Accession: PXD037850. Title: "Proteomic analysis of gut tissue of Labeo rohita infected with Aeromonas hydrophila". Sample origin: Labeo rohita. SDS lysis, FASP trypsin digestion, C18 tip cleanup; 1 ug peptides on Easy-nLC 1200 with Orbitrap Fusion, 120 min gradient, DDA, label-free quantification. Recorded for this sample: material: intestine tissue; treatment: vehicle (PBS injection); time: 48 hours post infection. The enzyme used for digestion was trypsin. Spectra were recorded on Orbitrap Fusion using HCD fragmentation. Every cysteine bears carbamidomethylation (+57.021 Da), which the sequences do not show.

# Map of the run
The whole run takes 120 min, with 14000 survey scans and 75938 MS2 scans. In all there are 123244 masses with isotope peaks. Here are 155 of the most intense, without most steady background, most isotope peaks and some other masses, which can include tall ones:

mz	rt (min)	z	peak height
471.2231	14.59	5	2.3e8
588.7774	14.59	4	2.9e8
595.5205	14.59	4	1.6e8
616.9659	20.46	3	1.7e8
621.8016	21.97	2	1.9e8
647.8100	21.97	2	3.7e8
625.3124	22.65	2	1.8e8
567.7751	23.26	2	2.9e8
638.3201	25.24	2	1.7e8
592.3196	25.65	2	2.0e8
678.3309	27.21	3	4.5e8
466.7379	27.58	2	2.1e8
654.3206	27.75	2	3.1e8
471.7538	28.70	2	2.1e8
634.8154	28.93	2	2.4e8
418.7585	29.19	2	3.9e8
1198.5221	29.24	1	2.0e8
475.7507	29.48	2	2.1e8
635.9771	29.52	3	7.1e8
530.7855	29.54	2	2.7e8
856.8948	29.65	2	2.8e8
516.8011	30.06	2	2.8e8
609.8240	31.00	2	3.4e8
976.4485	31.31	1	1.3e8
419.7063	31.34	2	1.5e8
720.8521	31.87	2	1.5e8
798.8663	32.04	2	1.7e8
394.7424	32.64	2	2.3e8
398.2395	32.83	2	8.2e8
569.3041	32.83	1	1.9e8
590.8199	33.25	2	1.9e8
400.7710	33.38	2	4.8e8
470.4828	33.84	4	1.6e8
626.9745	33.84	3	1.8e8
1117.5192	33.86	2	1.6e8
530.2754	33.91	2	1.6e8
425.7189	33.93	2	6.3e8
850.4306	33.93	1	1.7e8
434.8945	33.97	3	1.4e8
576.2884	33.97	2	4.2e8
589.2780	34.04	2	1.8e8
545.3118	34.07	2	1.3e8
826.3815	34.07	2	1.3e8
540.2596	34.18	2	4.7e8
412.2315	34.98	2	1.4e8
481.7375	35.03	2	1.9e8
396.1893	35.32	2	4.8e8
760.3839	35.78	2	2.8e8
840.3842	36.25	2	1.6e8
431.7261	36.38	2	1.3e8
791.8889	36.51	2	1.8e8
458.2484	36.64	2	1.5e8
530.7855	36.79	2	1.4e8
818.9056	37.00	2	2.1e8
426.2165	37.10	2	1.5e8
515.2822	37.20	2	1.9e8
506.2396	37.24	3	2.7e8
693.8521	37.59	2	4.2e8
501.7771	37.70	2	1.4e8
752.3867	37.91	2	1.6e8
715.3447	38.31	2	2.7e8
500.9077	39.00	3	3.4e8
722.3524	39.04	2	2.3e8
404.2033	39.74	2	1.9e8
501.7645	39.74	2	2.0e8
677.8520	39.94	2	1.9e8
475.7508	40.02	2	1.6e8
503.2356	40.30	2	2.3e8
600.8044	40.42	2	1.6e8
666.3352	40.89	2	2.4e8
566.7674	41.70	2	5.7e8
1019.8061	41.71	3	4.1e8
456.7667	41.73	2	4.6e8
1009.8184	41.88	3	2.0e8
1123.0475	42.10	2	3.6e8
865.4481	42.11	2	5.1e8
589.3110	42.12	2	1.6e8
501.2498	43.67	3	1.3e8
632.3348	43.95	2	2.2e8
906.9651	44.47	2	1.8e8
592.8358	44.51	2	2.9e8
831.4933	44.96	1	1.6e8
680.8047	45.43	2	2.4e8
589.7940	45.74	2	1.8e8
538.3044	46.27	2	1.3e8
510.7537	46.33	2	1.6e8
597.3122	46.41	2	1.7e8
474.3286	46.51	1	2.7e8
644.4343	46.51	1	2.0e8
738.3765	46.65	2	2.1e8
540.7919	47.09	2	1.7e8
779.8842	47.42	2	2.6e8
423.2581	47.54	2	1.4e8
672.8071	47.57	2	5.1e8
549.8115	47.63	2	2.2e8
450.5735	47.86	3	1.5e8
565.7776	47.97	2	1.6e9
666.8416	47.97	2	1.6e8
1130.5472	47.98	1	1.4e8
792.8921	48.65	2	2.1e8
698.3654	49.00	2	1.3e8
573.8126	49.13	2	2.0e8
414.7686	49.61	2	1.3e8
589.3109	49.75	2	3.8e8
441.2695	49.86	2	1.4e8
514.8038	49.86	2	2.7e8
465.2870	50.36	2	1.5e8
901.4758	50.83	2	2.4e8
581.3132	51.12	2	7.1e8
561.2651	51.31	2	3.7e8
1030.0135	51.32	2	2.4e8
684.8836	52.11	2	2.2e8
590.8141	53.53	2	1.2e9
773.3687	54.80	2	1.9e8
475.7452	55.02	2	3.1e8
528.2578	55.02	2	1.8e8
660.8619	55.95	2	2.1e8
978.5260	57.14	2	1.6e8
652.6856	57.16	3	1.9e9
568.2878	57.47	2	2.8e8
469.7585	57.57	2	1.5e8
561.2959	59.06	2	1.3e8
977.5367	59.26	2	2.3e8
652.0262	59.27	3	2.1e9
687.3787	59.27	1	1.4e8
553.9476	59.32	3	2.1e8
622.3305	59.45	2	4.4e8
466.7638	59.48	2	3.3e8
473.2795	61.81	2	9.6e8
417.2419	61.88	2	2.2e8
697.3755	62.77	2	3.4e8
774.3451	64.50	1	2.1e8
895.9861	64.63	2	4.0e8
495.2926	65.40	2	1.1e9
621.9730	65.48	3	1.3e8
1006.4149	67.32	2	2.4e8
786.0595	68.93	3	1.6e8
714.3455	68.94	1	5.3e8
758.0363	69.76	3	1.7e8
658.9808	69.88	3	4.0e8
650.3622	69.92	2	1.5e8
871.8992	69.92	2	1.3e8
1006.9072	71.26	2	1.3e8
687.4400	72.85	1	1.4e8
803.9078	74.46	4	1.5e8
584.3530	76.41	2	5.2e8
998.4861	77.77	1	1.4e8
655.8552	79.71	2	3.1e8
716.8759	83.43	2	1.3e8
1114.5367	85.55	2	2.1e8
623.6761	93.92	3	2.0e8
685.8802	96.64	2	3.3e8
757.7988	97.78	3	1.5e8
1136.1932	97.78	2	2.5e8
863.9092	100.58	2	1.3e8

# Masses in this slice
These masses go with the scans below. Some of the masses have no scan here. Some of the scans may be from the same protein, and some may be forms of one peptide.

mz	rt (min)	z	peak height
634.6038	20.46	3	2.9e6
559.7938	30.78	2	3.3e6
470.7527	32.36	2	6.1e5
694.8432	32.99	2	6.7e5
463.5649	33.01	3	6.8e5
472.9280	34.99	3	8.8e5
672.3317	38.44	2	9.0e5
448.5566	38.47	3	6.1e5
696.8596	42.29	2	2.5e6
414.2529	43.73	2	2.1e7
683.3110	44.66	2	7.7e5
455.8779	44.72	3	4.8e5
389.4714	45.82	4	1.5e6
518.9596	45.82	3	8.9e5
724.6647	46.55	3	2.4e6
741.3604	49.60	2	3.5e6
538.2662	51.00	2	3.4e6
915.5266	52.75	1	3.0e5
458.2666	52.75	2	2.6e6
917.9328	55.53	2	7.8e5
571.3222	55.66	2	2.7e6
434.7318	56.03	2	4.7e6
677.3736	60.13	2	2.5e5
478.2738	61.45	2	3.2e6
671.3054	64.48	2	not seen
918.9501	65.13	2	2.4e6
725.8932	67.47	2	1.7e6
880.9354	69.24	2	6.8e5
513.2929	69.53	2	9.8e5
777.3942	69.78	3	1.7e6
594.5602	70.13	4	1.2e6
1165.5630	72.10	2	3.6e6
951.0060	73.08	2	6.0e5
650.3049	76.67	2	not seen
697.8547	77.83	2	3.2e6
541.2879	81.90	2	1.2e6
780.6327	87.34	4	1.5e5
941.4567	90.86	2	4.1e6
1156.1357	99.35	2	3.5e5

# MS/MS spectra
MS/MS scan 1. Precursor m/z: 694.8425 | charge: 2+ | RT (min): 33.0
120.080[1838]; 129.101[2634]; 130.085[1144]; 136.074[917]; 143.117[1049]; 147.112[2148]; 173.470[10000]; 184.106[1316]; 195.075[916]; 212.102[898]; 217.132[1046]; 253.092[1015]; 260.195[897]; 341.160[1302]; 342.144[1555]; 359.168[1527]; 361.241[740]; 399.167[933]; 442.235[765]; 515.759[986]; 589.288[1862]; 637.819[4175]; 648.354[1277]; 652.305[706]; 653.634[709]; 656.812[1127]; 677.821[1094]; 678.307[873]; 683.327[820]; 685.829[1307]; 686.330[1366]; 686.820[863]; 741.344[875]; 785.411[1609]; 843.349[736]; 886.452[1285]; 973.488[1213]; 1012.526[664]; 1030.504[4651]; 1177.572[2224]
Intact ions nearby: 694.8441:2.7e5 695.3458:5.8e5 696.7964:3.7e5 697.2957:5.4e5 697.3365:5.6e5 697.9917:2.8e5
Leading candidate: NPFGSTHSEATLK [0.99]
From: Lipopolysaccharide-responsive and beige-like anchor (ROHU_036527, A0A498N1F6)
Fragment assignments:
Imm-F: 120.080
y1-H2O: 129.101
y1-NH3: 130.085
y1: 147.112
a2: 184.106
b2-NH3: 195.075
b2: 212.102
y2: 260.195
b3-H2O: 341.160
b3-NH3: 342.144
b3: 359.168
y3: 361.241
b4-NH3: 399.167
y10²⁺: 515.759
y11²⁺: 589.288
y12²⁺: 637.819
y6: 648.354
prec-H2O²⁺: 685.829
prec-NH3²⁺: 686.330
y7: 785.411
y8: 886.452
y9: 973.488
y10: 1030.504
y11: 1177.572

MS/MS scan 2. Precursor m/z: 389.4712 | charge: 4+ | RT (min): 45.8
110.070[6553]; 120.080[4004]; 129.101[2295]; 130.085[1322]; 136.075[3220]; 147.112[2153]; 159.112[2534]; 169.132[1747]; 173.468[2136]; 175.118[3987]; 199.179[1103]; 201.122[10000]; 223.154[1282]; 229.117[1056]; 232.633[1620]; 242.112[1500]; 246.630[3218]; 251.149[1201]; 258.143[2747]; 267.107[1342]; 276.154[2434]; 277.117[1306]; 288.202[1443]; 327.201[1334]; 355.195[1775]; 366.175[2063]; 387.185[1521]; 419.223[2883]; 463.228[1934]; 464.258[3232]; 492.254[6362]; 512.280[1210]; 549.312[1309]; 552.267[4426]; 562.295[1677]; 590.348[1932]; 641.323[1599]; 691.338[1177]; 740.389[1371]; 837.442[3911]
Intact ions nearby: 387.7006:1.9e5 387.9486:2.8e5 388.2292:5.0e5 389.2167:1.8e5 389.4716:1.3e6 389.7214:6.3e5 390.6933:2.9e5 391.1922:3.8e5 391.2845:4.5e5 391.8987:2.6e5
Leading candidate: IPGSIHIPVEHVEK [0.99]
From: Thiosulfate sulfurtransferase rhodanese-like domain-containing 1 (ROHU_014498, A0A498NUI3)
Fragment assignments:
Imm-H: 110.070
y1-H2O: 129.101
y1-NH3: 130.085
y1: 147.112
int(PGS): 242.112
y2-H2O: 258.143
y2: 276.154
a4: 327.201
b4: 355.195
int(VEH): 366.175
y7²⁺: 419.223
int(PVEH): 463.228
int(PGSIH): 492.254
y4: 512.280
int(PVEHV): 562.295
y5: 641.323
int(PVEHVE): 691.338
y6: 740.389
y7: 837.442

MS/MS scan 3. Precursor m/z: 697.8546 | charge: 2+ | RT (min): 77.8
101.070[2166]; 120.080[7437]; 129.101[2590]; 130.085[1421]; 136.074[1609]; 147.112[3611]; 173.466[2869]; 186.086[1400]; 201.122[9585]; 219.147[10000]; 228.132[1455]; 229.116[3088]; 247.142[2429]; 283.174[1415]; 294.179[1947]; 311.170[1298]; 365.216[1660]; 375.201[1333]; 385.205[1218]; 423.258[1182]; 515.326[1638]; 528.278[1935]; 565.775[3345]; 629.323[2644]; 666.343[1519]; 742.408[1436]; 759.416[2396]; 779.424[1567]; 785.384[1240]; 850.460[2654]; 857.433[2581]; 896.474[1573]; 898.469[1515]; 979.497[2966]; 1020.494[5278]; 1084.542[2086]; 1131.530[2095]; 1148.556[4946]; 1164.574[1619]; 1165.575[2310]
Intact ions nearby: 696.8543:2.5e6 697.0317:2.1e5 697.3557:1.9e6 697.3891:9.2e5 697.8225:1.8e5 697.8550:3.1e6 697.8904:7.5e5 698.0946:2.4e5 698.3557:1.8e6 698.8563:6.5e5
Leading candidate: FVQYDLTYAFK [0.99]
From: Lysosome-associated membrane glyco 1-like protein (ROHU_024028, A0A498MJC7)
Fragment assignments:
Imm-Q: 101.070
Imm-F: 120.080
y1-H2O: 129.101
y1-NH3: 130.085
Imm-Y: 136.074
y1: 147.112
a2: 219.147
int(VQ): 228.132
b2: 247.142
y2: 294.179
y3: 365.216
b3: 375.201
y4: 528.278
y9-H2O²⁺: 565.775
y5: 629.323
y6: 742.408
y7: 857.433
y8: 1020.494
y9-NH3: 1131.530
y9: 1148.556
Likely also present: DLGQEALNEYLK [z=2] - b2 229.116, y3 423.258, y5 666.343, y6 779.424, y7 850.460, y8 979.497, y10 1164.574

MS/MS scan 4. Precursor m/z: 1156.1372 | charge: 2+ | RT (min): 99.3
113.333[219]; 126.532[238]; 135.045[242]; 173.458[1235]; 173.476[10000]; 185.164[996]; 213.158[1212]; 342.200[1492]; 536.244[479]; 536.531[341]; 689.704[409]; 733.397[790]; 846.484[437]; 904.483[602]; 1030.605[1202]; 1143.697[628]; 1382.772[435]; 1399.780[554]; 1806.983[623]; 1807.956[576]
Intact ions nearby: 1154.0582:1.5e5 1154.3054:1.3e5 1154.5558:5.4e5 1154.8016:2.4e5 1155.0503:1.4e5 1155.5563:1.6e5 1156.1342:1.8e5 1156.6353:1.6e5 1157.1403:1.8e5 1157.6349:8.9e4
Leading candidate: VLEYPYFQQIALISDSALLK [0.90]
From: Aminopeptidase (ROHU_016448, A0A498NJS0)
Fragment assignments:
a2: 185.164
b2: 213.158
b3: 342.200
int(PYFQ): 536.244
y7: 733.397
y8: 846.484
y10: 1030.605
y11: 1143.697
y13-NH3: 1382.772
y16: 1806.983

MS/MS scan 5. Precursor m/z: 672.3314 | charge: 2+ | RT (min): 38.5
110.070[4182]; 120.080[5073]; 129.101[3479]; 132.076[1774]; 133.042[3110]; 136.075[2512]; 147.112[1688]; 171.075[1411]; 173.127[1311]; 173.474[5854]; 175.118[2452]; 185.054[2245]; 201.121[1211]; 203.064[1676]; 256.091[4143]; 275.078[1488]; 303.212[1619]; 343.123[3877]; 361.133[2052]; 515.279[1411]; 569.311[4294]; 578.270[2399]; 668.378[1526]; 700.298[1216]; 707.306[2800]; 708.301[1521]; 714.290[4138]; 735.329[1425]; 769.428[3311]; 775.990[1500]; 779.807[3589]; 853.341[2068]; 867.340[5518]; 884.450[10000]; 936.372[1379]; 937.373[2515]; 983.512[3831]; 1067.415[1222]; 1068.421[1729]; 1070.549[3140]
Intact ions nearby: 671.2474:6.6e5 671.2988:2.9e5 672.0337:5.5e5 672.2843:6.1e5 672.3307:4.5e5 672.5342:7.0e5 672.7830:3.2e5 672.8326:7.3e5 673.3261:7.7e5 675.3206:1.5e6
Leading candidate: DSASVDTVSGHLR [0.99]
From: Nuclear pore complex protein Nup155 (H4Q32_025905, A0ABQ8MBE8)
Fragment assignments:
Imm-H: 110.070
int(TV-CO): 173.127
y1: 175.118
b2-H2O: 185.054
int(TV): 201.121
b2: 203.064
b3-H2O: 256.091
b4-H2O: 343.123
b4: 361.133
y5: 569.311
y6: 668.378
y7: 769.428
y8: 884.450
y9: 983.512
y10: 1070.549

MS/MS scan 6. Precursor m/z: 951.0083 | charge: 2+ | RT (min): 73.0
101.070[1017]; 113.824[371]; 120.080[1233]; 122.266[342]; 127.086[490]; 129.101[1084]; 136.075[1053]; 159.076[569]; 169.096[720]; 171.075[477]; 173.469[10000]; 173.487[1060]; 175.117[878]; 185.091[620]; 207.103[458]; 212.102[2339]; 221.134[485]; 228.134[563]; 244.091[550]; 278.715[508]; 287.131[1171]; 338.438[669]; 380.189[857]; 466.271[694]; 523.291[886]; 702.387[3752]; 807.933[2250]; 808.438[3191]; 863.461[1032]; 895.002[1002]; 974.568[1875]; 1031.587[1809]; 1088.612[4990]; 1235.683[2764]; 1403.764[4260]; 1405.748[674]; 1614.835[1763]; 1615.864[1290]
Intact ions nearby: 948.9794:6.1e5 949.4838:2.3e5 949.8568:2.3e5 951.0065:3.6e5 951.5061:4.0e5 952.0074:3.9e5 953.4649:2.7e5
Leading candidate: SAQPNPAFGGPAGLLGPPPR [0.99]
From: Meckelin-like isoform X1 (ROHU_004987, A0A498NB68)
Fragment assignments:
Imm-Q: 101.070
Imm-F: 120.080
b2: 159.076
int(PA): 169.096
y1: 175.117
int(PN): 212.102
b3: 287.131
int(PNPA): 380.189
y4: 466.271
y5: 523.291
y15²⁺: 702.387
y17²⁺: 807.933
y17²⁺ iso1: 808.438
y10: 974.568
y11: 1031.587
y12: 1088.612
y13: 1235.683
y15: 1403.764

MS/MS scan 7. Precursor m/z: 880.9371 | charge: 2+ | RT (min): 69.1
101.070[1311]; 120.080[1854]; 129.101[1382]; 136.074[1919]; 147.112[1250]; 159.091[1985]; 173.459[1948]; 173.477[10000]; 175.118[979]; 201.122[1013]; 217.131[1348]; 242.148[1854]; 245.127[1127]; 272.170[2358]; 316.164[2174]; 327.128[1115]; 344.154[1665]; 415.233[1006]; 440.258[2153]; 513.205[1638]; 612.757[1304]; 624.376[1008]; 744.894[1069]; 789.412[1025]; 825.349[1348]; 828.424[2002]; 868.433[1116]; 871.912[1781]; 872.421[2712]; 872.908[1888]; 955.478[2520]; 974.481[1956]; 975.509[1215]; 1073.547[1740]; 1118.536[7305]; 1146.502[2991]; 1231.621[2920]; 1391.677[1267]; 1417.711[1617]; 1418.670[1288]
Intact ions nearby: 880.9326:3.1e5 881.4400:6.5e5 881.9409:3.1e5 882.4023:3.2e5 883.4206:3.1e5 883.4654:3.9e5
Leading candidate: QSQWIYSEDLAPAPR [0.99]
From: TOM1-like protein 2 (H4Q32_011621, A0ABQ8MJV9)
Fragment assignments:
a1: 101.070
Imm-Y: 136.074
Imm-W: 159.091
y1: 175.118
y2: 272.170
b3-NH3: 327.128
b3: 344.154
y4: 440.258
b4-NH3: 513.205
y6: 624.376
prec-NH3²⁺: 872.421
y9: 955.478
y10: 1118.536
y11: 1231.621
y12: 1417.711

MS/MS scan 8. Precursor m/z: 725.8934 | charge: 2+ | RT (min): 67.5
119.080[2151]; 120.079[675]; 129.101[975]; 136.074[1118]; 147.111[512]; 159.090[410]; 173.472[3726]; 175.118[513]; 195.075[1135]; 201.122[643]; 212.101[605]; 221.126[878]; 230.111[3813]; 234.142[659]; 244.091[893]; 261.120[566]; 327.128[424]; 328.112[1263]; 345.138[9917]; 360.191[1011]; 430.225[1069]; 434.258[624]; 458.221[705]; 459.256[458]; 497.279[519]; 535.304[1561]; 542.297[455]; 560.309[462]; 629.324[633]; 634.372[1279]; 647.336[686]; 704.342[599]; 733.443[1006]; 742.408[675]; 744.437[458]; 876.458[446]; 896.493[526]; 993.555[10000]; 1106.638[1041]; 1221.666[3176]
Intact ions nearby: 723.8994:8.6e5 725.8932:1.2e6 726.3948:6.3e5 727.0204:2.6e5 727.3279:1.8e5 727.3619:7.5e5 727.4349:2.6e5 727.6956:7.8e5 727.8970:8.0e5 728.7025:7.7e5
Leading candidate: TQDLPYVVTSISK [0.99]
From: Aminopeptidase (ROHU_016448, A0A498NJS0)
Fragment assignments:
y1-H2O: 129.101
Imm-Y: 136.074
y1: 147.111
int(VT): 201.122
b2-H2O: 212.101
b2: 230.111
y2: 234.142
int(QD): 244.091
int(PY): 261.120
b3-H2O: 327.128
b3-NH3: 328.112
b3: 345.138
int(PYV): 360.191
a4: 430.225
y4: 434.258
b4: 458.221
int(PYVV): 459.256
y9²⁺: 497.279
y5: 535.304
y6: 634.372
int(PYVVTS): 647.336
y7: 733.443
y8: 896.493
y9: 993.555
y10: 1106.638
y11: 1221.666

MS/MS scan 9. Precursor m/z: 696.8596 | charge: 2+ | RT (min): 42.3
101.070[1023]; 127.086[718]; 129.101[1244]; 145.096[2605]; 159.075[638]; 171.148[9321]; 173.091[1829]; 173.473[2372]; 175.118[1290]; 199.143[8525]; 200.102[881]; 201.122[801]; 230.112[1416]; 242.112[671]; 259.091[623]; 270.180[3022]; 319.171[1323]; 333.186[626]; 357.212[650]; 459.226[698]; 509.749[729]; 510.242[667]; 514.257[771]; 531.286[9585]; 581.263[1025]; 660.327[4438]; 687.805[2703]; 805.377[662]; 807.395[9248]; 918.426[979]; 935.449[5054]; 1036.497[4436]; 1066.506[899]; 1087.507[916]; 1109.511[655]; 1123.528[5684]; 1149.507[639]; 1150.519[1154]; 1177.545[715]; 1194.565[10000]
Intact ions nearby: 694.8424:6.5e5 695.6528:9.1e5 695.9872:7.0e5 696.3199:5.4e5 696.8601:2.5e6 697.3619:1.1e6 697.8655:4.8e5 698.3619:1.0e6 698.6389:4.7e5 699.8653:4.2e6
Leading candidate: VVASTQFEPTSAR [0.99]
From: Aminopeptidase (ROHU_016448, A0A498NJS0)
Fragment assignments:
Imm-Q: 101.070
int(AS): 159.075
a2: 171.148
y1: 175.118
b2: 199.143
int(TQ): 230.112
b3: 270.180
y3: 333.186
b4: 357.212
y8-H2O²⁺: 459.226
y9-H2O²⁺: 509.749
y9-NH3²⁺: 510.242
y5-NH3: 514.257
y5: 531.286
y6: 660.327
y7: 807.395
y8-NH3: 918.426
y8: 935.449
y9: 1036.497
y10: 1123.528
y11-NH3: 1177.545
y11: 1194.565

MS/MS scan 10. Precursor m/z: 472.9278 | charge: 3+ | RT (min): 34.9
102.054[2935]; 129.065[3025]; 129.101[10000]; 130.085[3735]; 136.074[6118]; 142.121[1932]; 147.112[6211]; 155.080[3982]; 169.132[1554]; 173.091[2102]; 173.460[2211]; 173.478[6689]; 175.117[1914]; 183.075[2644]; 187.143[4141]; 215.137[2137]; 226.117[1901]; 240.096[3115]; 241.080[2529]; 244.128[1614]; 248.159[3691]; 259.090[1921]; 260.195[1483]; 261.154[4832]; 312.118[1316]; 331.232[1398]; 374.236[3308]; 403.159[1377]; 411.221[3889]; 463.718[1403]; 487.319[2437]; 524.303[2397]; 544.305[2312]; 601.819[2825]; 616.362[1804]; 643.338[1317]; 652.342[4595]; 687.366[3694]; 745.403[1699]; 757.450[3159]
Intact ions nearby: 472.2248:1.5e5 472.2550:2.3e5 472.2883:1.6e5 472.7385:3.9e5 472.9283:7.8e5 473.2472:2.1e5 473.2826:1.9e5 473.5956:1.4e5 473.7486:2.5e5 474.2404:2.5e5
Leading candidate: LTDSDKGQLQALK [0.99]
From: Aminopeptidase (ROHU_016448, A0A498NJS0)
Fragment assignments:
y1-H2O: 129.101
y1-NH3: 130.085
y1: 147.112
a2: 187.143
b2: 215.137
y2: 260.195
y3: 331.232
y10²⁺: 544.305
y11²⁺: 601.819
y12-H2O²⁺: 643.338
y12²⁺: 652.342
y7: 757.450
Likely also present: EAEELLNK [z=2] - y2 261.154, y3 374.236, y4 487.319, y5 616.362, y6 745.403

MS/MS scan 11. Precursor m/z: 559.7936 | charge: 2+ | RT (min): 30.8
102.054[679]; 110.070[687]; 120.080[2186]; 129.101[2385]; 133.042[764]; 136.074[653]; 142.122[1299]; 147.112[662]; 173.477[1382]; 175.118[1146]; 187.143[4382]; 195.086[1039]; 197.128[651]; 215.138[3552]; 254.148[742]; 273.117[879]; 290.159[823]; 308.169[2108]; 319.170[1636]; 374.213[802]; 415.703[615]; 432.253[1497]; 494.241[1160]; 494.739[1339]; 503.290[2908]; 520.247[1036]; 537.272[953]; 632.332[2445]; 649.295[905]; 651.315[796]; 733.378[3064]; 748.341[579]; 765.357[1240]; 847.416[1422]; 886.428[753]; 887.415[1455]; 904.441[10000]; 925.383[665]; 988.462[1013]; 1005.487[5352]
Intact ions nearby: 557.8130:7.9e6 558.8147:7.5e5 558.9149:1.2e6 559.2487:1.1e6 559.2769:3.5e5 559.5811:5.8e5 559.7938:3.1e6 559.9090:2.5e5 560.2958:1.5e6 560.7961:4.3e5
Leading candidate: ITGNTEALSGR [0.99]
From: Alpha-parvin (ROHU_010907, A0A498LYT4)
Fragment assignments:
Imm-E: 102.054
y1: 175.118
a2: 187.143
b2-H2O: 197.128
b2: 215.138
b3-H2O: 254.148
int(TGN): 273.117
y3: 319.170
y8-NH3²⁺: 415.703
y4: 432.253
y10-H2O²⁺: 494.241
y10-NH3²⁺: 494.739
y5: 503.290
y6: 632.332
y7: 733.378
y8: 847.416
y9-H2O: 886.428
y9-NH3: 887.415
y9: 904.441
y10-NH3: 988.462
y10: 1005.487

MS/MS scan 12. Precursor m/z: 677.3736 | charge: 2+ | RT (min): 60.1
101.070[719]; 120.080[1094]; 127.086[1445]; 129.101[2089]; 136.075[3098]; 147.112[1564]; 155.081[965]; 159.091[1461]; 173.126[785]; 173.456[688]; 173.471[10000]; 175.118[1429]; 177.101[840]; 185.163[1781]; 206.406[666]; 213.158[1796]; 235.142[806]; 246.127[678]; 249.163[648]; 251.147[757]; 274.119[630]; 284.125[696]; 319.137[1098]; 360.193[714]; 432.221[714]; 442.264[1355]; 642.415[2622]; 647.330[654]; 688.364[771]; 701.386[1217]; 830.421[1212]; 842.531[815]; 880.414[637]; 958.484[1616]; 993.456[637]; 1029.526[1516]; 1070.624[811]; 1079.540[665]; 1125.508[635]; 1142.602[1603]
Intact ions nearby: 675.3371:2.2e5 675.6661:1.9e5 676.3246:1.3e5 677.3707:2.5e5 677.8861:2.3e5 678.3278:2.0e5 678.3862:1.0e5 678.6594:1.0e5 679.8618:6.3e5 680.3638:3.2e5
Leading candidate: GPENNSLPATLLK [0.99]
From: Meckelin-like isoform X1 (ROHU_004987, A0A498NB68)
Fragment assignments:
a2: 127.086
y1-H2O: 129.101
y1: 147.112
b2: 155.081
b3: 284.125
y6: 642.415
y8: 842.531
b9: 880.414
y10: 1070.624

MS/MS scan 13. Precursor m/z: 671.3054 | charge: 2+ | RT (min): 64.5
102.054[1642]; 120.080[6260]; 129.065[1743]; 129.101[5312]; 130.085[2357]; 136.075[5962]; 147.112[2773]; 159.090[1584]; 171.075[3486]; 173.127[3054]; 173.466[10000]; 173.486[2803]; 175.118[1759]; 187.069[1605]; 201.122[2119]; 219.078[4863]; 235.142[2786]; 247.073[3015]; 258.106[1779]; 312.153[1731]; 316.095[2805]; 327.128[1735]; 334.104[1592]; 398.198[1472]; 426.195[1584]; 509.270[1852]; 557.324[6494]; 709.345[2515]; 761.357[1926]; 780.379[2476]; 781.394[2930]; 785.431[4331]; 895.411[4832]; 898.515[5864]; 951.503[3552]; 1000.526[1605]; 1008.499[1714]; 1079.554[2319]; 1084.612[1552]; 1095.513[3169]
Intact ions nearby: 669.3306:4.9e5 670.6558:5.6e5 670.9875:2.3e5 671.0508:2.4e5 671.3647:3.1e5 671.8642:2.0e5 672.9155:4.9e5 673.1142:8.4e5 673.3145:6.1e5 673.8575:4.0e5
Leading candidate: DMSLDAAEFQSK [0.99]
From: Thiosulfate sulfurtransferase rhodanese-like domain-containing 1 (ROHU_014498, A0A498NUI3)
Fragment assignments:
Imm-E: 102.054
Imm-F: 120.080
y1-H2O: 129.101
y1-NH3: 130.085
y1: 147.112
a2: 219.078
b2: 247.073
int(DAA): 258.106
b3-H2O: 316.095
b3: 334.104
y4: 509.270
y6: 709.345
y7: 780.379
y8: 895.411
y9: 1008.499
y10: 1095.513

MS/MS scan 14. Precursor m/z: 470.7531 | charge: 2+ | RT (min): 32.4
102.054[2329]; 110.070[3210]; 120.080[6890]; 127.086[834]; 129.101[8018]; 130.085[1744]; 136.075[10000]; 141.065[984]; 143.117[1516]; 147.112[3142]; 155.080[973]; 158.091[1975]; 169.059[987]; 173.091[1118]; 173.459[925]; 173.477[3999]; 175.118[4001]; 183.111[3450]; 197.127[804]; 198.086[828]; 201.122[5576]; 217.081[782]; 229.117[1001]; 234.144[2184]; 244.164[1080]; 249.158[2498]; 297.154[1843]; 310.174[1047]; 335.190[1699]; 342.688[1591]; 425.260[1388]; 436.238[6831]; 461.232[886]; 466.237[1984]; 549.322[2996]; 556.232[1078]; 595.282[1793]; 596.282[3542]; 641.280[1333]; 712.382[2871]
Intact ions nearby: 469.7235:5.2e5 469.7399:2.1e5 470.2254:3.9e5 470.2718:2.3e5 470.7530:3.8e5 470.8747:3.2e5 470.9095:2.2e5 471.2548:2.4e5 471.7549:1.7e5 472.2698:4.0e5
Leading candidate: EVYITTSK [0.99]
From: Cytochrome b5 (H4Q32_000959, A0ABQ8MHY8)
Fragment assignments:
a1: 102.054
y1-H2O: 129.101
y1-NH3: 130.085
Imm-Y: 136.075
y1: 147.112
a2: 201.122
b2: 229.117
y2: 234.144
y3: 335.190
y4: 436.238
y5: 549.322
y6: 712.382

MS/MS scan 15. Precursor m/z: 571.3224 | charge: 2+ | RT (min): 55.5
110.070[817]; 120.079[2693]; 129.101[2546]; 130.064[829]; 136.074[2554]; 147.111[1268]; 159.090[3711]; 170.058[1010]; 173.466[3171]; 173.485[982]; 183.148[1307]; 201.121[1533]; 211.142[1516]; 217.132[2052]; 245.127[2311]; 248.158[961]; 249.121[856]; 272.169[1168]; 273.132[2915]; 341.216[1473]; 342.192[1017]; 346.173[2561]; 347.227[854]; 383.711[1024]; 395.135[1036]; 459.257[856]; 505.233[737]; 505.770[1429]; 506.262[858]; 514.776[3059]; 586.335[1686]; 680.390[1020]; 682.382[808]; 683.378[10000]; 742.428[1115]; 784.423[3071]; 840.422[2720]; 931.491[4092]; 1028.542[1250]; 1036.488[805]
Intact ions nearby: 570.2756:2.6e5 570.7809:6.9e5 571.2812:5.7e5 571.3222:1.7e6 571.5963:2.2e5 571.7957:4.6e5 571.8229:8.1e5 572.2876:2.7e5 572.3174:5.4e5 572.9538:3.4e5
Leading candidate: IPFTPTGGVPR [0.99]
From: UDP-glucose 6-dehydrogenase (ROHU_021477, A0A498N1B2)
Fragment assignments:
Imm-F: 120.079
a2: 183.148
b2: 211.142
int(PF-CO): 217.132
int(PF): 245.127
int(FT): 249.121
y2: 272.169
y7²⁺: 342.192
int(PFT): 346.173
y8-H2O²⁺: 383.711
b4: 459.257
y10-H2O²⁺: 505.770
y10-NH3²⁺: 506.262
y10²⁺: 514.776
y7: 683.378
y8: 784.423
y9: 931.491
y10: 1028.542

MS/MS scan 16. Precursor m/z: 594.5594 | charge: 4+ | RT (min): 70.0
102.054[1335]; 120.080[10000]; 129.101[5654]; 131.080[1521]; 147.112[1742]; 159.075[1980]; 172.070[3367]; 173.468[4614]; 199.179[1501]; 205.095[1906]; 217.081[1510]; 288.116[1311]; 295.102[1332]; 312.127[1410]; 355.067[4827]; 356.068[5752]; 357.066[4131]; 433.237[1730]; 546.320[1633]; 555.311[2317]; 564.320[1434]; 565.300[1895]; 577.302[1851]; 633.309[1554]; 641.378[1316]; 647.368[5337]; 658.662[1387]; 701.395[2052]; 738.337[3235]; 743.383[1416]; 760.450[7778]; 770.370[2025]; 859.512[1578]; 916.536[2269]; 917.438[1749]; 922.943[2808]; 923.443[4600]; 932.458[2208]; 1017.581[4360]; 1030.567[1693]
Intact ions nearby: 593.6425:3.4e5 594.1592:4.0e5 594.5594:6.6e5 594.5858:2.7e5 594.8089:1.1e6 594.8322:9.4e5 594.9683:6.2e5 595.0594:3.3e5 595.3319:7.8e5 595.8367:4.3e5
Leading candidate: FGVVKPSLDSSELVFHCQLGR [0.90]
From: Thiosulfate sulfurtransferase rhodanese-like domain-containing 1 (ROHU_014498, A0A498NUI3)
Fragment assignments:
Imm-E: 102.054
Imm-F: 120.080
b2: 205.095
y9²⁺: 565.300
y5: 633.309
y20³⁺: 743.383
y6: 770.370
y7: 917.438
y16²⁺: 922.943
y16²⁺ iso1: 923.443
b10: 1030.567

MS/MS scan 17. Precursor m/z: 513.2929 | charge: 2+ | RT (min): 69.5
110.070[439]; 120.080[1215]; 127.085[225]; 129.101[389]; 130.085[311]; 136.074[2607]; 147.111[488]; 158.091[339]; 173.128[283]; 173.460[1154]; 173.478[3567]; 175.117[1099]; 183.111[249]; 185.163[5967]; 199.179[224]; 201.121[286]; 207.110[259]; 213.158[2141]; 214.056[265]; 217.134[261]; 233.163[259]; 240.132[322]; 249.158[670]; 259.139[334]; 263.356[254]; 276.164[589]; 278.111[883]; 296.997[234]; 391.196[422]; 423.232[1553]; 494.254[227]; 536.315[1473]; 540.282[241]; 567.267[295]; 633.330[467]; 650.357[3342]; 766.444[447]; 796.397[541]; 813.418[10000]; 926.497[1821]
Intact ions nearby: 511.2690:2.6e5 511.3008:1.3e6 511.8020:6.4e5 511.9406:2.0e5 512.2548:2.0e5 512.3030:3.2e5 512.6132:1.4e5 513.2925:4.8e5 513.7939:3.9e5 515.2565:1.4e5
Leading candidate: VLYNLFTR [0.99]
From: Alpha-parvin (ROHU_010907, A0A498LYT4)
Fragment assignments:
Imm-F: 120.080
Imm-Y: 136.074
y1-NH3: 158.091
y1: 175.117
a2: 185.163
b2: 213.158
y2-NH3: 259.139
y2: 276.164
int(YN): 278.111
int(LYN): 391.196
y3: 423.232
y4: 536.315
y5-NH3: 633.330
y5: 650.357
y6-NH3: 796.397
y6: 813.418
y7: 926.497

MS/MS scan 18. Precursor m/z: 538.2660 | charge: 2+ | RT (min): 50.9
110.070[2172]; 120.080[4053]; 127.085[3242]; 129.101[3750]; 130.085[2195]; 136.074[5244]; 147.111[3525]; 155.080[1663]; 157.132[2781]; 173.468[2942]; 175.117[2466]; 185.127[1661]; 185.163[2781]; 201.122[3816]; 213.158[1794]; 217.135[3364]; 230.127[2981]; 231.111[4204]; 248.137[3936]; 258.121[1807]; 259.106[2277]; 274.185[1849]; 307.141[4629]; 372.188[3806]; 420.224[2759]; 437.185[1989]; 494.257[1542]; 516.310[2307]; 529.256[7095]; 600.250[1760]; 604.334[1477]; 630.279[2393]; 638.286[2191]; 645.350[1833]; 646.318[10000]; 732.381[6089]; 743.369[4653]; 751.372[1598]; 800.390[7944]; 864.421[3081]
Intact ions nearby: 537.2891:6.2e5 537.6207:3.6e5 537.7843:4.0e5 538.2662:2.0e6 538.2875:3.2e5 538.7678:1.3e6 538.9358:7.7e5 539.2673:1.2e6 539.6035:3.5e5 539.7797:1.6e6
Leading candidate: QFGPPELCK [0.99]
From: Lysosome-associated membrane glyco 1-like protein (ROHU_024028, A0A498MJC7)
Fragment assignments:
Imm-F: 120.080
int(GP-CO): 127.085
y1-H2O: 129.101
y1-NH3: 130.085
y1: 147.111
int(GP): 155.080
a2: 248.137
b2-H2O: 258.121
b2-NH3: 259.106
y2: 307.141
y6²⁺: 372.188
y3: 420.224
prec-H2O²⁺: 529.256
b6-H2O: 638.286
y5: 646.318
y6: 743.369
b7-H2O: 751.372
y7: 800.390

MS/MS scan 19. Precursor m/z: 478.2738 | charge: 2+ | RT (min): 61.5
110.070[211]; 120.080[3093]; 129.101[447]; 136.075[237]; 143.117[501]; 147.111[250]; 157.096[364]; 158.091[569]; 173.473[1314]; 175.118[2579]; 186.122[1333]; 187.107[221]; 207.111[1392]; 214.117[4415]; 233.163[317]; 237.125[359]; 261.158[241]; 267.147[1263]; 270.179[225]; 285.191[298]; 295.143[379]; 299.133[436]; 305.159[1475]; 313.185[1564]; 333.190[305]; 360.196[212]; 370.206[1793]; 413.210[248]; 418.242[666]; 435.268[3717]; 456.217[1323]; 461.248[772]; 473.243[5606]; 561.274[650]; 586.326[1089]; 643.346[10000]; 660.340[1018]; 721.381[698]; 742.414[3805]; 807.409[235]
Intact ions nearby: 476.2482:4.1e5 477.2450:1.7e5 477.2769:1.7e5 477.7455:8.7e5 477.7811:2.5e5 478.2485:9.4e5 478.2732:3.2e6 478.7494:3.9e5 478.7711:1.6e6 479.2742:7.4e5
Leading candidate: unidentified

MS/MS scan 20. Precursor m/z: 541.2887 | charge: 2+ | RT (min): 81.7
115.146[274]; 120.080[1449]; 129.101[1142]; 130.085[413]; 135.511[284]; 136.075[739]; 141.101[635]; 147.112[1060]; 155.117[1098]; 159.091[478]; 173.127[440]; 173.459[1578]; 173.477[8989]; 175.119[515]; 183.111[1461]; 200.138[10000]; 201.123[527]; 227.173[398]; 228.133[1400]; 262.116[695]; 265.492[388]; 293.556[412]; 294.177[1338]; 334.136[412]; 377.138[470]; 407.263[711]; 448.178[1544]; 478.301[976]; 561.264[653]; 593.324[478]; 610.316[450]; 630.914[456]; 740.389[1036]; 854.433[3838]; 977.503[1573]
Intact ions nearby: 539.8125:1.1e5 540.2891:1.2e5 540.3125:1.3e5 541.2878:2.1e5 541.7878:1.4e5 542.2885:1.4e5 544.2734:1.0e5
Leading candidate: NINFDALFK [0.99]
From: Putative Bax inhibitor 1 (ROHU_016574, A0A498NJI8)
Fragment assignments:
Imm-F: 120.080
y1-H2O: 129.101
y1-NH3: 130.085
y1: 147.112
a2: 200.138
b2: 228.133
int(NF): 262.116
y2: 294.177
int(FDA): 334.136
y3: 407.263
int(NFDA): 448.178
y4: 478.301
y5: 593.324
y6: 740.389
y7: 854.433

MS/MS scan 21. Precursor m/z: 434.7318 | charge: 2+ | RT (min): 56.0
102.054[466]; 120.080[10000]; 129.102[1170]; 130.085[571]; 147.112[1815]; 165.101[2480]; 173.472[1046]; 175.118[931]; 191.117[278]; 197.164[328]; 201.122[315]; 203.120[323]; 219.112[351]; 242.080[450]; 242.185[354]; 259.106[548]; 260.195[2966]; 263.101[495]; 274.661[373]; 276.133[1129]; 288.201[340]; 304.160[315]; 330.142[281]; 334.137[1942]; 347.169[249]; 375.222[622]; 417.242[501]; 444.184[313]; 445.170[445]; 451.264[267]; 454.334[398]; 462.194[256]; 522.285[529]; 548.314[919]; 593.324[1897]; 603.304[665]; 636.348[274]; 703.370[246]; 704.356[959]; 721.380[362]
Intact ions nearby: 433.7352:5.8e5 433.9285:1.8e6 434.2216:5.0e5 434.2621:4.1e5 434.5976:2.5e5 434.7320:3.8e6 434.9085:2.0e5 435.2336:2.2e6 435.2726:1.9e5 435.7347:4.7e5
Leading candidate: FQAFDIK [0.99]
From: Lysosome-associated membrane glyco 1-like protein (ROHU_024028, A0A498MJC7)
Fragment assignments:
Imm-F: 120.080
y1-H2O: 129.102
y1-NH3: 130.085
y1: 147.112
int(AF-CO): 191.117
int(AF): 219.112
y2-H2O: 242.185
b2-NH3: 259.106
y2: 260.195
int(FD): 263.101
b2: 276.133
b3-NH3: 330.142
int(AFD): 334.137
b3: 347.169
y3: 375.222
int(QAFD): 462.194
y4: 522.285
y5: 593.324
y6-H2O: 703.370
y6-NH3: 704.356
y6: 721.380

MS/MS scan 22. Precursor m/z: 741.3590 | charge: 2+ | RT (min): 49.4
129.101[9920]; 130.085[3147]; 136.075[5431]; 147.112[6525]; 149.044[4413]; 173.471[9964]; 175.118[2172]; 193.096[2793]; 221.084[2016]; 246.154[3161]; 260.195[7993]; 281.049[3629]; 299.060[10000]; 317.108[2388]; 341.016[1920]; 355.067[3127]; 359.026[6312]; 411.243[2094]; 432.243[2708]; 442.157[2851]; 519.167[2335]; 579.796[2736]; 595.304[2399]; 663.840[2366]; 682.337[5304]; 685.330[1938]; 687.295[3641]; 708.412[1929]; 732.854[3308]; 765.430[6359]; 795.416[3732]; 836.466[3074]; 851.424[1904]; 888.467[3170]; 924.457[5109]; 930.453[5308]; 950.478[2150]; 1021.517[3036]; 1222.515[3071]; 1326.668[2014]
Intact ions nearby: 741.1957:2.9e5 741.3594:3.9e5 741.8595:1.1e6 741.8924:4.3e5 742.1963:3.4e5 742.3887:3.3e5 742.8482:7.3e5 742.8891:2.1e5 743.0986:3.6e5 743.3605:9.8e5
Leading candidate: [Acetyl]-ASNDKEISYGDLK [0.99]
From: Thiosulfate sulfurtransferase rhodanese-like domain-containing 1 (ROHU_014498, A0A498NUI3)
Fragment assignments:
y1-H2O: 129.101
y1-NH3: 130.085
Imm-Y: 136.075
y1: 147.112
y2: 260.195
int(SND): 317.108
y4: 432.243
y5: 595.304
y6: 682.337
b6: 687.295
y7: 795.416
y8: 924.457
b11: 1222.515

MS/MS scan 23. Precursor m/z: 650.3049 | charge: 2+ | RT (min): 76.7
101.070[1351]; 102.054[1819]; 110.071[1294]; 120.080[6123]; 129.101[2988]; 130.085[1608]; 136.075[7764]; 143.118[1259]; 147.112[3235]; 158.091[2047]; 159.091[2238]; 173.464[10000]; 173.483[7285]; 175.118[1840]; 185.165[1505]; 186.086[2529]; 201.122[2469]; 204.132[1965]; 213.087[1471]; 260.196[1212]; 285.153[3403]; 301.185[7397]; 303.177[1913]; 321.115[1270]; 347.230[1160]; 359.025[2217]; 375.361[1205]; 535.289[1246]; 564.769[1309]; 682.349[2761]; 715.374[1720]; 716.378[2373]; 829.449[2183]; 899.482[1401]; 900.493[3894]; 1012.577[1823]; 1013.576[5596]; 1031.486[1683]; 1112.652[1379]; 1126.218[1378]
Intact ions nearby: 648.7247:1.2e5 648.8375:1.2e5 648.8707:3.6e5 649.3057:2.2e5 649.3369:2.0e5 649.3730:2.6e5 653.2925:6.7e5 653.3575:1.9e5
Leading candidate: NGPDSFFSFPGK [0.95]
From: Lipopolysaccharide-responsive and beige-like anchor (ROHU_036527, A0A498N1F6)
Fragment assignments:
Imm-F: 120.080
y1-H2O: 129.101
y1-NH3: 130.085
y1: 147.112
y2: 204.132
y3: 301.185
y5: 535.289
y10²⁺: 564.769
y6: 682.349
y9: 1031.486

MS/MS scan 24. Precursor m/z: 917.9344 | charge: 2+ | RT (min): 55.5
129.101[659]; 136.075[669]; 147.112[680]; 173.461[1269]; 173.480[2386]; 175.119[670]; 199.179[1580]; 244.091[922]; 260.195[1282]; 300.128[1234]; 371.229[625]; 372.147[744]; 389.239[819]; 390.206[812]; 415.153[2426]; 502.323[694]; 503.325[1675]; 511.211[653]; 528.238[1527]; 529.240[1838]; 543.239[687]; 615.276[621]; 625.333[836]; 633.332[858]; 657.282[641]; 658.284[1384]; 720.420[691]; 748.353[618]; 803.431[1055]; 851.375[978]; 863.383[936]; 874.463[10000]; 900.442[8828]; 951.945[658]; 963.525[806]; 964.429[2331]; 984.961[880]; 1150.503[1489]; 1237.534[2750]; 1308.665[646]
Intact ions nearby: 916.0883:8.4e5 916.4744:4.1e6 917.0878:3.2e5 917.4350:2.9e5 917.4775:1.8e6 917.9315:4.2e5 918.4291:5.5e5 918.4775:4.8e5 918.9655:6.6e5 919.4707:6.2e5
Leading candidate: LIDQQSWTDDGSVSQR [0.99]
From: Aminopeptidase (ROHU_016448, A0A498NJS0)
Fragment assignments:
y1: 175.119
a2: 199.179
y3: 390.206
y6: 633.332
y7: 748.353
y8: 863.383
y9: 964.429
y10: 1150.503
y11: 1237.534

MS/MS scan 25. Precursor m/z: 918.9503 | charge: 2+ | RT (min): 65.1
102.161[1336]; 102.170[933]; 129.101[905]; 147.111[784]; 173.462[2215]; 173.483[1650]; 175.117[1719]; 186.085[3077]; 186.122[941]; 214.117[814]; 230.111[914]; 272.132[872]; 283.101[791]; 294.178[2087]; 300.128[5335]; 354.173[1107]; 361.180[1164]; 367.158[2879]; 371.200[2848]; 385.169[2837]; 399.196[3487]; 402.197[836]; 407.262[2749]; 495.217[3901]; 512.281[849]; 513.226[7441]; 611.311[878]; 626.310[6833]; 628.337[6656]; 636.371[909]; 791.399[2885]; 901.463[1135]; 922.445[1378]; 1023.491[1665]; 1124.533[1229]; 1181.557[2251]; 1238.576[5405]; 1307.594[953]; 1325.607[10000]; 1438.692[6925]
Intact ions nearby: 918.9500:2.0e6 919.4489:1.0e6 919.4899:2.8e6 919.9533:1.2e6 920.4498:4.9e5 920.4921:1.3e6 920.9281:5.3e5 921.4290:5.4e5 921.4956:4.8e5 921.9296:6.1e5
Leading candidate: no peptide assigned

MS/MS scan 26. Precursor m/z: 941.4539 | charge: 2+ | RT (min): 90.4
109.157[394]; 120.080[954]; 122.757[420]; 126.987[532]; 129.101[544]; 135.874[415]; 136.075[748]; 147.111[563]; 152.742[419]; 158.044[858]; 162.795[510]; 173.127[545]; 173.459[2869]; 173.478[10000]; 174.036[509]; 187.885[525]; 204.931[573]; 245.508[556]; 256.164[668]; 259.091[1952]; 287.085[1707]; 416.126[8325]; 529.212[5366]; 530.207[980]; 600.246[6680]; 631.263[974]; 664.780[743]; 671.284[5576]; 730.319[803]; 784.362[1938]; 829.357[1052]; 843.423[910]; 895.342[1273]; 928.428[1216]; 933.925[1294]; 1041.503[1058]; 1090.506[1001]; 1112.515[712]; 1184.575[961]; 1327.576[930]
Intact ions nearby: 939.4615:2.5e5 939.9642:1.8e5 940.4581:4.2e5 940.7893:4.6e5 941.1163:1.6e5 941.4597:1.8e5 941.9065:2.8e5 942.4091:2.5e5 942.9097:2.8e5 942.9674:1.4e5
Leading candidate: no reliable match

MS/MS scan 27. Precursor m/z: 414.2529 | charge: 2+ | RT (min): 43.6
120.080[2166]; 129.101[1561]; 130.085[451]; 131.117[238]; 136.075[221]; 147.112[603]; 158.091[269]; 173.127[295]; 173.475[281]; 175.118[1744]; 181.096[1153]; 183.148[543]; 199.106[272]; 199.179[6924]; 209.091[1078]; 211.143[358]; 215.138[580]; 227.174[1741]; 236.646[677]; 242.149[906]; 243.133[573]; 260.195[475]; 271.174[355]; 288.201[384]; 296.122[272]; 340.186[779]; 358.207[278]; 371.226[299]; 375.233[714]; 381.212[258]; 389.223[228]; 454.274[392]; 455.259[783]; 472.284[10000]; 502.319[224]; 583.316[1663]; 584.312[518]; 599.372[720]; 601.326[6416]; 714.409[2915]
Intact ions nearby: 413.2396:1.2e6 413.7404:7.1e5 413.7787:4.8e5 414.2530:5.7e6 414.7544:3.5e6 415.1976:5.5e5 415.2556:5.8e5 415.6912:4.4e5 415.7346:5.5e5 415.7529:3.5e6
Leading candidate: IIEPISR [0.90] / IIEPSIR [0.05]
From: Meckelin (H4Q32_017548, A0ABQ8LY39)
Fragment assignments for the first candidate:
y1-NH3: 158.091
y1: 175.118
int(PI-CO): 183.148
a2: 199.179
int(PI): 211.143
int(IE-CO): 215.138
b2: 227.174
y4²⁺: 236.646
int(IE): 243.133
int(IEP): 340.186
y3-NH3: 358.207
y3: 375.233
y4-H2O: 454.274
y4-NH3: 455.259
y4: 472.284
y5-H2O: 583.316
y5: 601.326
y6: 714.409

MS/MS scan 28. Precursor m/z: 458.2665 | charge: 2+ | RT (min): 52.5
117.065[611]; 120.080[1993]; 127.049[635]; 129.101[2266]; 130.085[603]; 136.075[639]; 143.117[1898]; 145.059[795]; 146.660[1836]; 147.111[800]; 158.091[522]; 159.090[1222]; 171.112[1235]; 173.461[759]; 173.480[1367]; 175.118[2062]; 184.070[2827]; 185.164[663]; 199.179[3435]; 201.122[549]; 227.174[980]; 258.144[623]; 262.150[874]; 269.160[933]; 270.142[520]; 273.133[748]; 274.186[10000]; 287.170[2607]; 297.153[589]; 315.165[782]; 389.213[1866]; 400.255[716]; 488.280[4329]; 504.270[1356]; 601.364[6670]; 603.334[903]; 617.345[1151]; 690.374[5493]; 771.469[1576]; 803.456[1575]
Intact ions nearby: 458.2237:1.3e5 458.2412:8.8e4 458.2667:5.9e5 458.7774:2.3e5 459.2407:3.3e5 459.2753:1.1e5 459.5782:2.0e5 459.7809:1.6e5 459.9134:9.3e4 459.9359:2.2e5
Leading candidate: GSGLLVDVR [0.99]
From: Thiosulfate sulfurtransferase rhodanese-like domain-containing 1 (ROHU_014498, A0A498NUI3)
Fragment assignments:
a2: 117.065
b2-H2O: 127.049
int(GL-CO): 143.117
b2: 145.059
y1-NH3: 158.091
int(GL): 171.112
y1: 175.118
b3-H2O: 184.070
int(LL-CO): 199.179
int(LL): 227.174
int(SGL): 258.144
y2: 274.186
a4: 287.170
b4-H2O: 297.153
b4: 315.165
y3: 389.213
y4: 488.280
y5: 601.364
y7: 771.469

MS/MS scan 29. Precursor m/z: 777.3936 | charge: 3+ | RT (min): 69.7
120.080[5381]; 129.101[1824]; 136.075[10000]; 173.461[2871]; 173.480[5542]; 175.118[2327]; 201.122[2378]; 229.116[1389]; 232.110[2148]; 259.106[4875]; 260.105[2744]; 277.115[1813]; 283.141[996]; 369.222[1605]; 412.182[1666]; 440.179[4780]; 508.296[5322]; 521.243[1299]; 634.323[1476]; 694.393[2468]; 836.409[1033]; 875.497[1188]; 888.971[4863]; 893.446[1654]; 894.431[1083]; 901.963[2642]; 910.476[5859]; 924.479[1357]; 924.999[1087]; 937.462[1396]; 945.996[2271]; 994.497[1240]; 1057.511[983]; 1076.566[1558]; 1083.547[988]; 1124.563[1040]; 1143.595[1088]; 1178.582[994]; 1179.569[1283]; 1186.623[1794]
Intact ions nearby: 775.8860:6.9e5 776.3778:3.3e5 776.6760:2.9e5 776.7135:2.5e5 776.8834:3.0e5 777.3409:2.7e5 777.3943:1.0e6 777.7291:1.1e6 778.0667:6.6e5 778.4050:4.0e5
Leading candidate: no peptide assigned

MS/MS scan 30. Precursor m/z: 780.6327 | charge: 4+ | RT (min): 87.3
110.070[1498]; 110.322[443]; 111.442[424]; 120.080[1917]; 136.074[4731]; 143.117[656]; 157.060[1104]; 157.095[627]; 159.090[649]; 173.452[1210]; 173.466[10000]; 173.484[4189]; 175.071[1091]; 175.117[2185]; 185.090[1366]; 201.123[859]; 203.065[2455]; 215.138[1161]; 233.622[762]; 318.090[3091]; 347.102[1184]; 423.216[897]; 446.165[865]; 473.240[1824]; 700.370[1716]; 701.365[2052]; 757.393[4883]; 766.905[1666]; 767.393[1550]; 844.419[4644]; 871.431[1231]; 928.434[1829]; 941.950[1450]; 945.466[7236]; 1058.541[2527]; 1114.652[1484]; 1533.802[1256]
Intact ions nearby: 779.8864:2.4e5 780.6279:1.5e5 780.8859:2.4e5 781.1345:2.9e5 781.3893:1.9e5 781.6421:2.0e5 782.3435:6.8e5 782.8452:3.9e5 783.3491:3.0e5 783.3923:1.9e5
Leading candidate: SDDPSQTSSFLWHVPLTYITSGSTTVHR [0.90]
From: Aminopeptidase (ROHU_016448, A0A498NJS0)
Fragment assignments:
Imm-H: 110.070
Imm-F: 120.080
Imm-Y: 136.074
int(PS-CO): 157.095
Imm-W: 159.090
a2: 175.071
y1: 175.117
int(PS): 185.090
int(TV): 201.123
b2: 203.065
int(LT): 215.138
b3: 318.090
y9²⁺: 473.240
y6: 700.370
y7: 757.393
y14²⁺: 766.905
y8: 844.419
y9-NH3: 928.434
y9: 945.466
y10: 1058.541

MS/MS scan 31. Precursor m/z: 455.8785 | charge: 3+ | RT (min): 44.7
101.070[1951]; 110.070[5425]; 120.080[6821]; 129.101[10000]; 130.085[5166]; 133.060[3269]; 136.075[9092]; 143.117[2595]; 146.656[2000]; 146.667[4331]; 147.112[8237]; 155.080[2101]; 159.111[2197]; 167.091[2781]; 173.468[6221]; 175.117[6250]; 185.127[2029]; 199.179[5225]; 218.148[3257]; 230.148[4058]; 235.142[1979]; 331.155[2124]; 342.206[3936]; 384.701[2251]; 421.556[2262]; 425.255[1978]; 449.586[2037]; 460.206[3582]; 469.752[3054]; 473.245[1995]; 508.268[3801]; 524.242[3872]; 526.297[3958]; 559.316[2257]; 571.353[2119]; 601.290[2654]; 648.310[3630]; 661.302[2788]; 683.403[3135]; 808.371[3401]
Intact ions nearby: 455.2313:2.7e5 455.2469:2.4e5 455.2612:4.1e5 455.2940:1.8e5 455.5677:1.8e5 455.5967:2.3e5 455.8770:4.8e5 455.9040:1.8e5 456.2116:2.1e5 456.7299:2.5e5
Leading candidate: DQSVQFHSFDR [0.90]
From: Lipopolysaccharide-responsive and beige-like anchor (ROHU_036527, A0A498N1F6)
Fragment assignments:
Imm-Q: 101.070
Imm-H: 110.070
Imm-F: 120.080
y1: 175.117
y5²⁺: 331.155
y7-NH3²⁺: 460.206
y4: 524.242
y5: 661.302
y6: 808.371

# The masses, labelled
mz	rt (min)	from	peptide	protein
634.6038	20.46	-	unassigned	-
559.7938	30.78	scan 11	ITGNTEALSGR	Alpha-parvin (A0A498LYT4)
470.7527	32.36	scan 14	EVYITTSK	Cytochrome b5 (A0ABQ8MHY8)
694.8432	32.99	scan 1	NPFGSTHSEATLK	Lipopolysaccharide-responsive and beige-like anchor (A0A498N1F6)
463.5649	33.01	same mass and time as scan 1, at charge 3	NPFGSTHSEATLK	Lipopolysaccharide-responsive and beige-like anchor (A0A498N1F6)
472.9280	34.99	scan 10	LTDSDKGQLQALK	Aminopeptidase (A0A498NJS0)
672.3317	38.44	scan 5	DSASVDTVSGHLR	Nuclear pore complex protein Nup155 (A0ABQ8MBE8)
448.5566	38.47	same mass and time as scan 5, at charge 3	DSASVDTVSGHLR	Nuclear pore complex protein Nup155 (A0ABQ8MBE8)
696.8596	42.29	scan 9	VVASTQFEPTSAR	Aminopeptidase (A0A498NJS0)
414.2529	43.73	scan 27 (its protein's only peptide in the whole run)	IIEPISR	Meckelin (A0ABQ8LY39) (rests on one peptide)
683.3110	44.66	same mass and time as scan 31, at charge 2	DQSVQFHSFDR	Lipopolysaccharide-responsive and beige-like anchor (A0A498N1F6)
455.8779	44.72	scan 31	DQSVQFHSFDR	Lipopolysaccharide-responsive and beige-like anchor (A0A498N1F6)
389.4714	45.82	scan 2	IPGSIHIPVEHVEK	Thiosulfate sulfurtransferase rhodanese-like domain-containing 1 (A0A498NUI3)
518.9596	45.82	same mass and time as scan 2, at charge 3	IPGSIHIPVEHVEK	Thiosulfate sulfurtransferase rhodanese-like domain-containing 1 (A0A498NUI3)
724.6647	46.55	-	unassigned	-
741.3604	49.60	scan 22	[Acetyl]-ASNDKEISYGDLK	Thiosulfate sulfurtransferase rhodanese-like domain-containing 1 (A0A498NUI3)
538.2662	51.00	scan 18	QFGPPELCK	Lysosome-associated membrane glyco 1-like protein (A0A498MJC7)
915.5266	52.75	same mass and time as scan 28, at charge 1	GSGLLVDVR	Thiosulfate sulfurtransferase rhodanese-like domain-containing 1 (A0A498NUI3)
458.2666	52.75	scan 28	GSGLLVDVR	Thiosulfate sulfurtransferase rhodanese-like domain-containing 1 (A0A498NUI3)
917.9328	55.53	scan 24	LIDQQSWTDDGSVSQR	Aminopeptidase (A0A498NJS0)
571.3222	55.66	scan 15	IPFTPTGGVPR	UDP-glucose 6-dehydrogenase (A0A498N1B2)
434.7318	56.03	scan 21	FQAFDIK	Lysosome-associated membrane glyco 1-like protein (A0A498MJC7)
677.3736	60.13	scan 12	GPENNSLPATLLK	Meckelin-like isoform X1 (A0A498NB68)
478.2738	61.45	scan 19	unassigned	-
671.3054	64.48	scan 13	DMSLDAAEFQSK	Thiosulfate sulfurtransferase rhodanese-like domain-containing 1 (A0A498NUI3)
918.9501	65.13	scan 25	unassigned	-
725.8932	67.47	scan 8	TQDLPYVVTSISK	Aminopeptidase (A0A498NJS0)
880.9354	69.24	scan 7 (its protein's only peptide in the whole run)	QSQWIYSEDLAPAPR	TOM1-like protein 2 (A0ABQ8MJV9) (rests on one peptide)
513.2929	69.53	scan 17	VLYNLFTR	Alpha-parvin (A0A498LYT4)
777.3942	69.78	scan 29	unassigned	-
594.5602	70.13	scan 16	FGVVKPSLDSSELVFHCQLGR	Thiosulfate sulfurtransferase rhodanese-like domain-containing 1 (A0A498NUI3)
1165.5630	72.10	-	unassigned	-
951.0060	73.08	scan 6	SAQPNPAFGGPAGLLGPPPR	Meckelin-like isoform X1 (A0A498NB68)
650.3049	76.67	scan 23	NGPDSFFSFPGK	Lipopolysaccharide-responsive and beige-like anchor (A0A498N1F6)
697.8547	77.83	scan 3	FVQYDLTYAFK	Lysosome-associated membrane glyco 1-like protein (A0A498MJC7)
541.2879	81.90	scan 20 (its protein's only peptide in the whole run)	NINFDALFK	Putative Bax inhibitor 1 (A0A498NJI8) (rests on one peptide)
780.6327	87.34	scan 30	SDDPSQTSSFLWHVPLTYITSGSTTVHR	Aminopeptidase (A0A498NJS0)
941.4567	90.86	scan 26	unassigned	-
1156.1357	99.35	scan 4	VLEYPYFQQIALISDSALLK	Aminopeptidase (A0A498NJS0)

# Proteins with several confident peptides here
- Scans 1, 23 and 31: 3 peptides of Lipopolysaccharide-responsive and beige-like anchor (ROHU_036527, A0A498N1F6). These scans cover residues 147-158, 1489-1499 and 1817-1829 of its 1930 residues.
- Scans 2, 13, 16, 22 and 28: 5 peptides of Thiosulfate sulfurtransferase rhodanese-like domain-containing 1 (ROHU_014498, A0A498NUI3). These scans cover residues 2-14, 20-28 and 38-84 of its 117 residues.
- Scans 3, 18 and 21: 3 peptides of Lysosome-associated membrane glyco 1-like protein (ROHU_024028, A0A498MJC7). These scans cover residues 225-235, 282-288 and 291-299 of its 340 residues.
- Scans 4, 8, 9, 10, 24 and 30: 6 peptides of Aminopeptidase (ROHU_016448, A0A498NJS0). These scans cover residues 97-129, 165-177, 546-573, 704-719 and 823-835 of its 940 residues.
- Scans 6 and 12: 2 peptides of Meckelin-like isoform X1 (ROHU_004987, A0A498NB68). These scans cover residues 155-174 and 296-308 of its 380 residues.
- Scans 11 and 17: 2 peptides of Alpha-parvin (ROHU_010907, A0A498LYT4). These scans cover residues 204-214 and 330-337 of its 400 residues.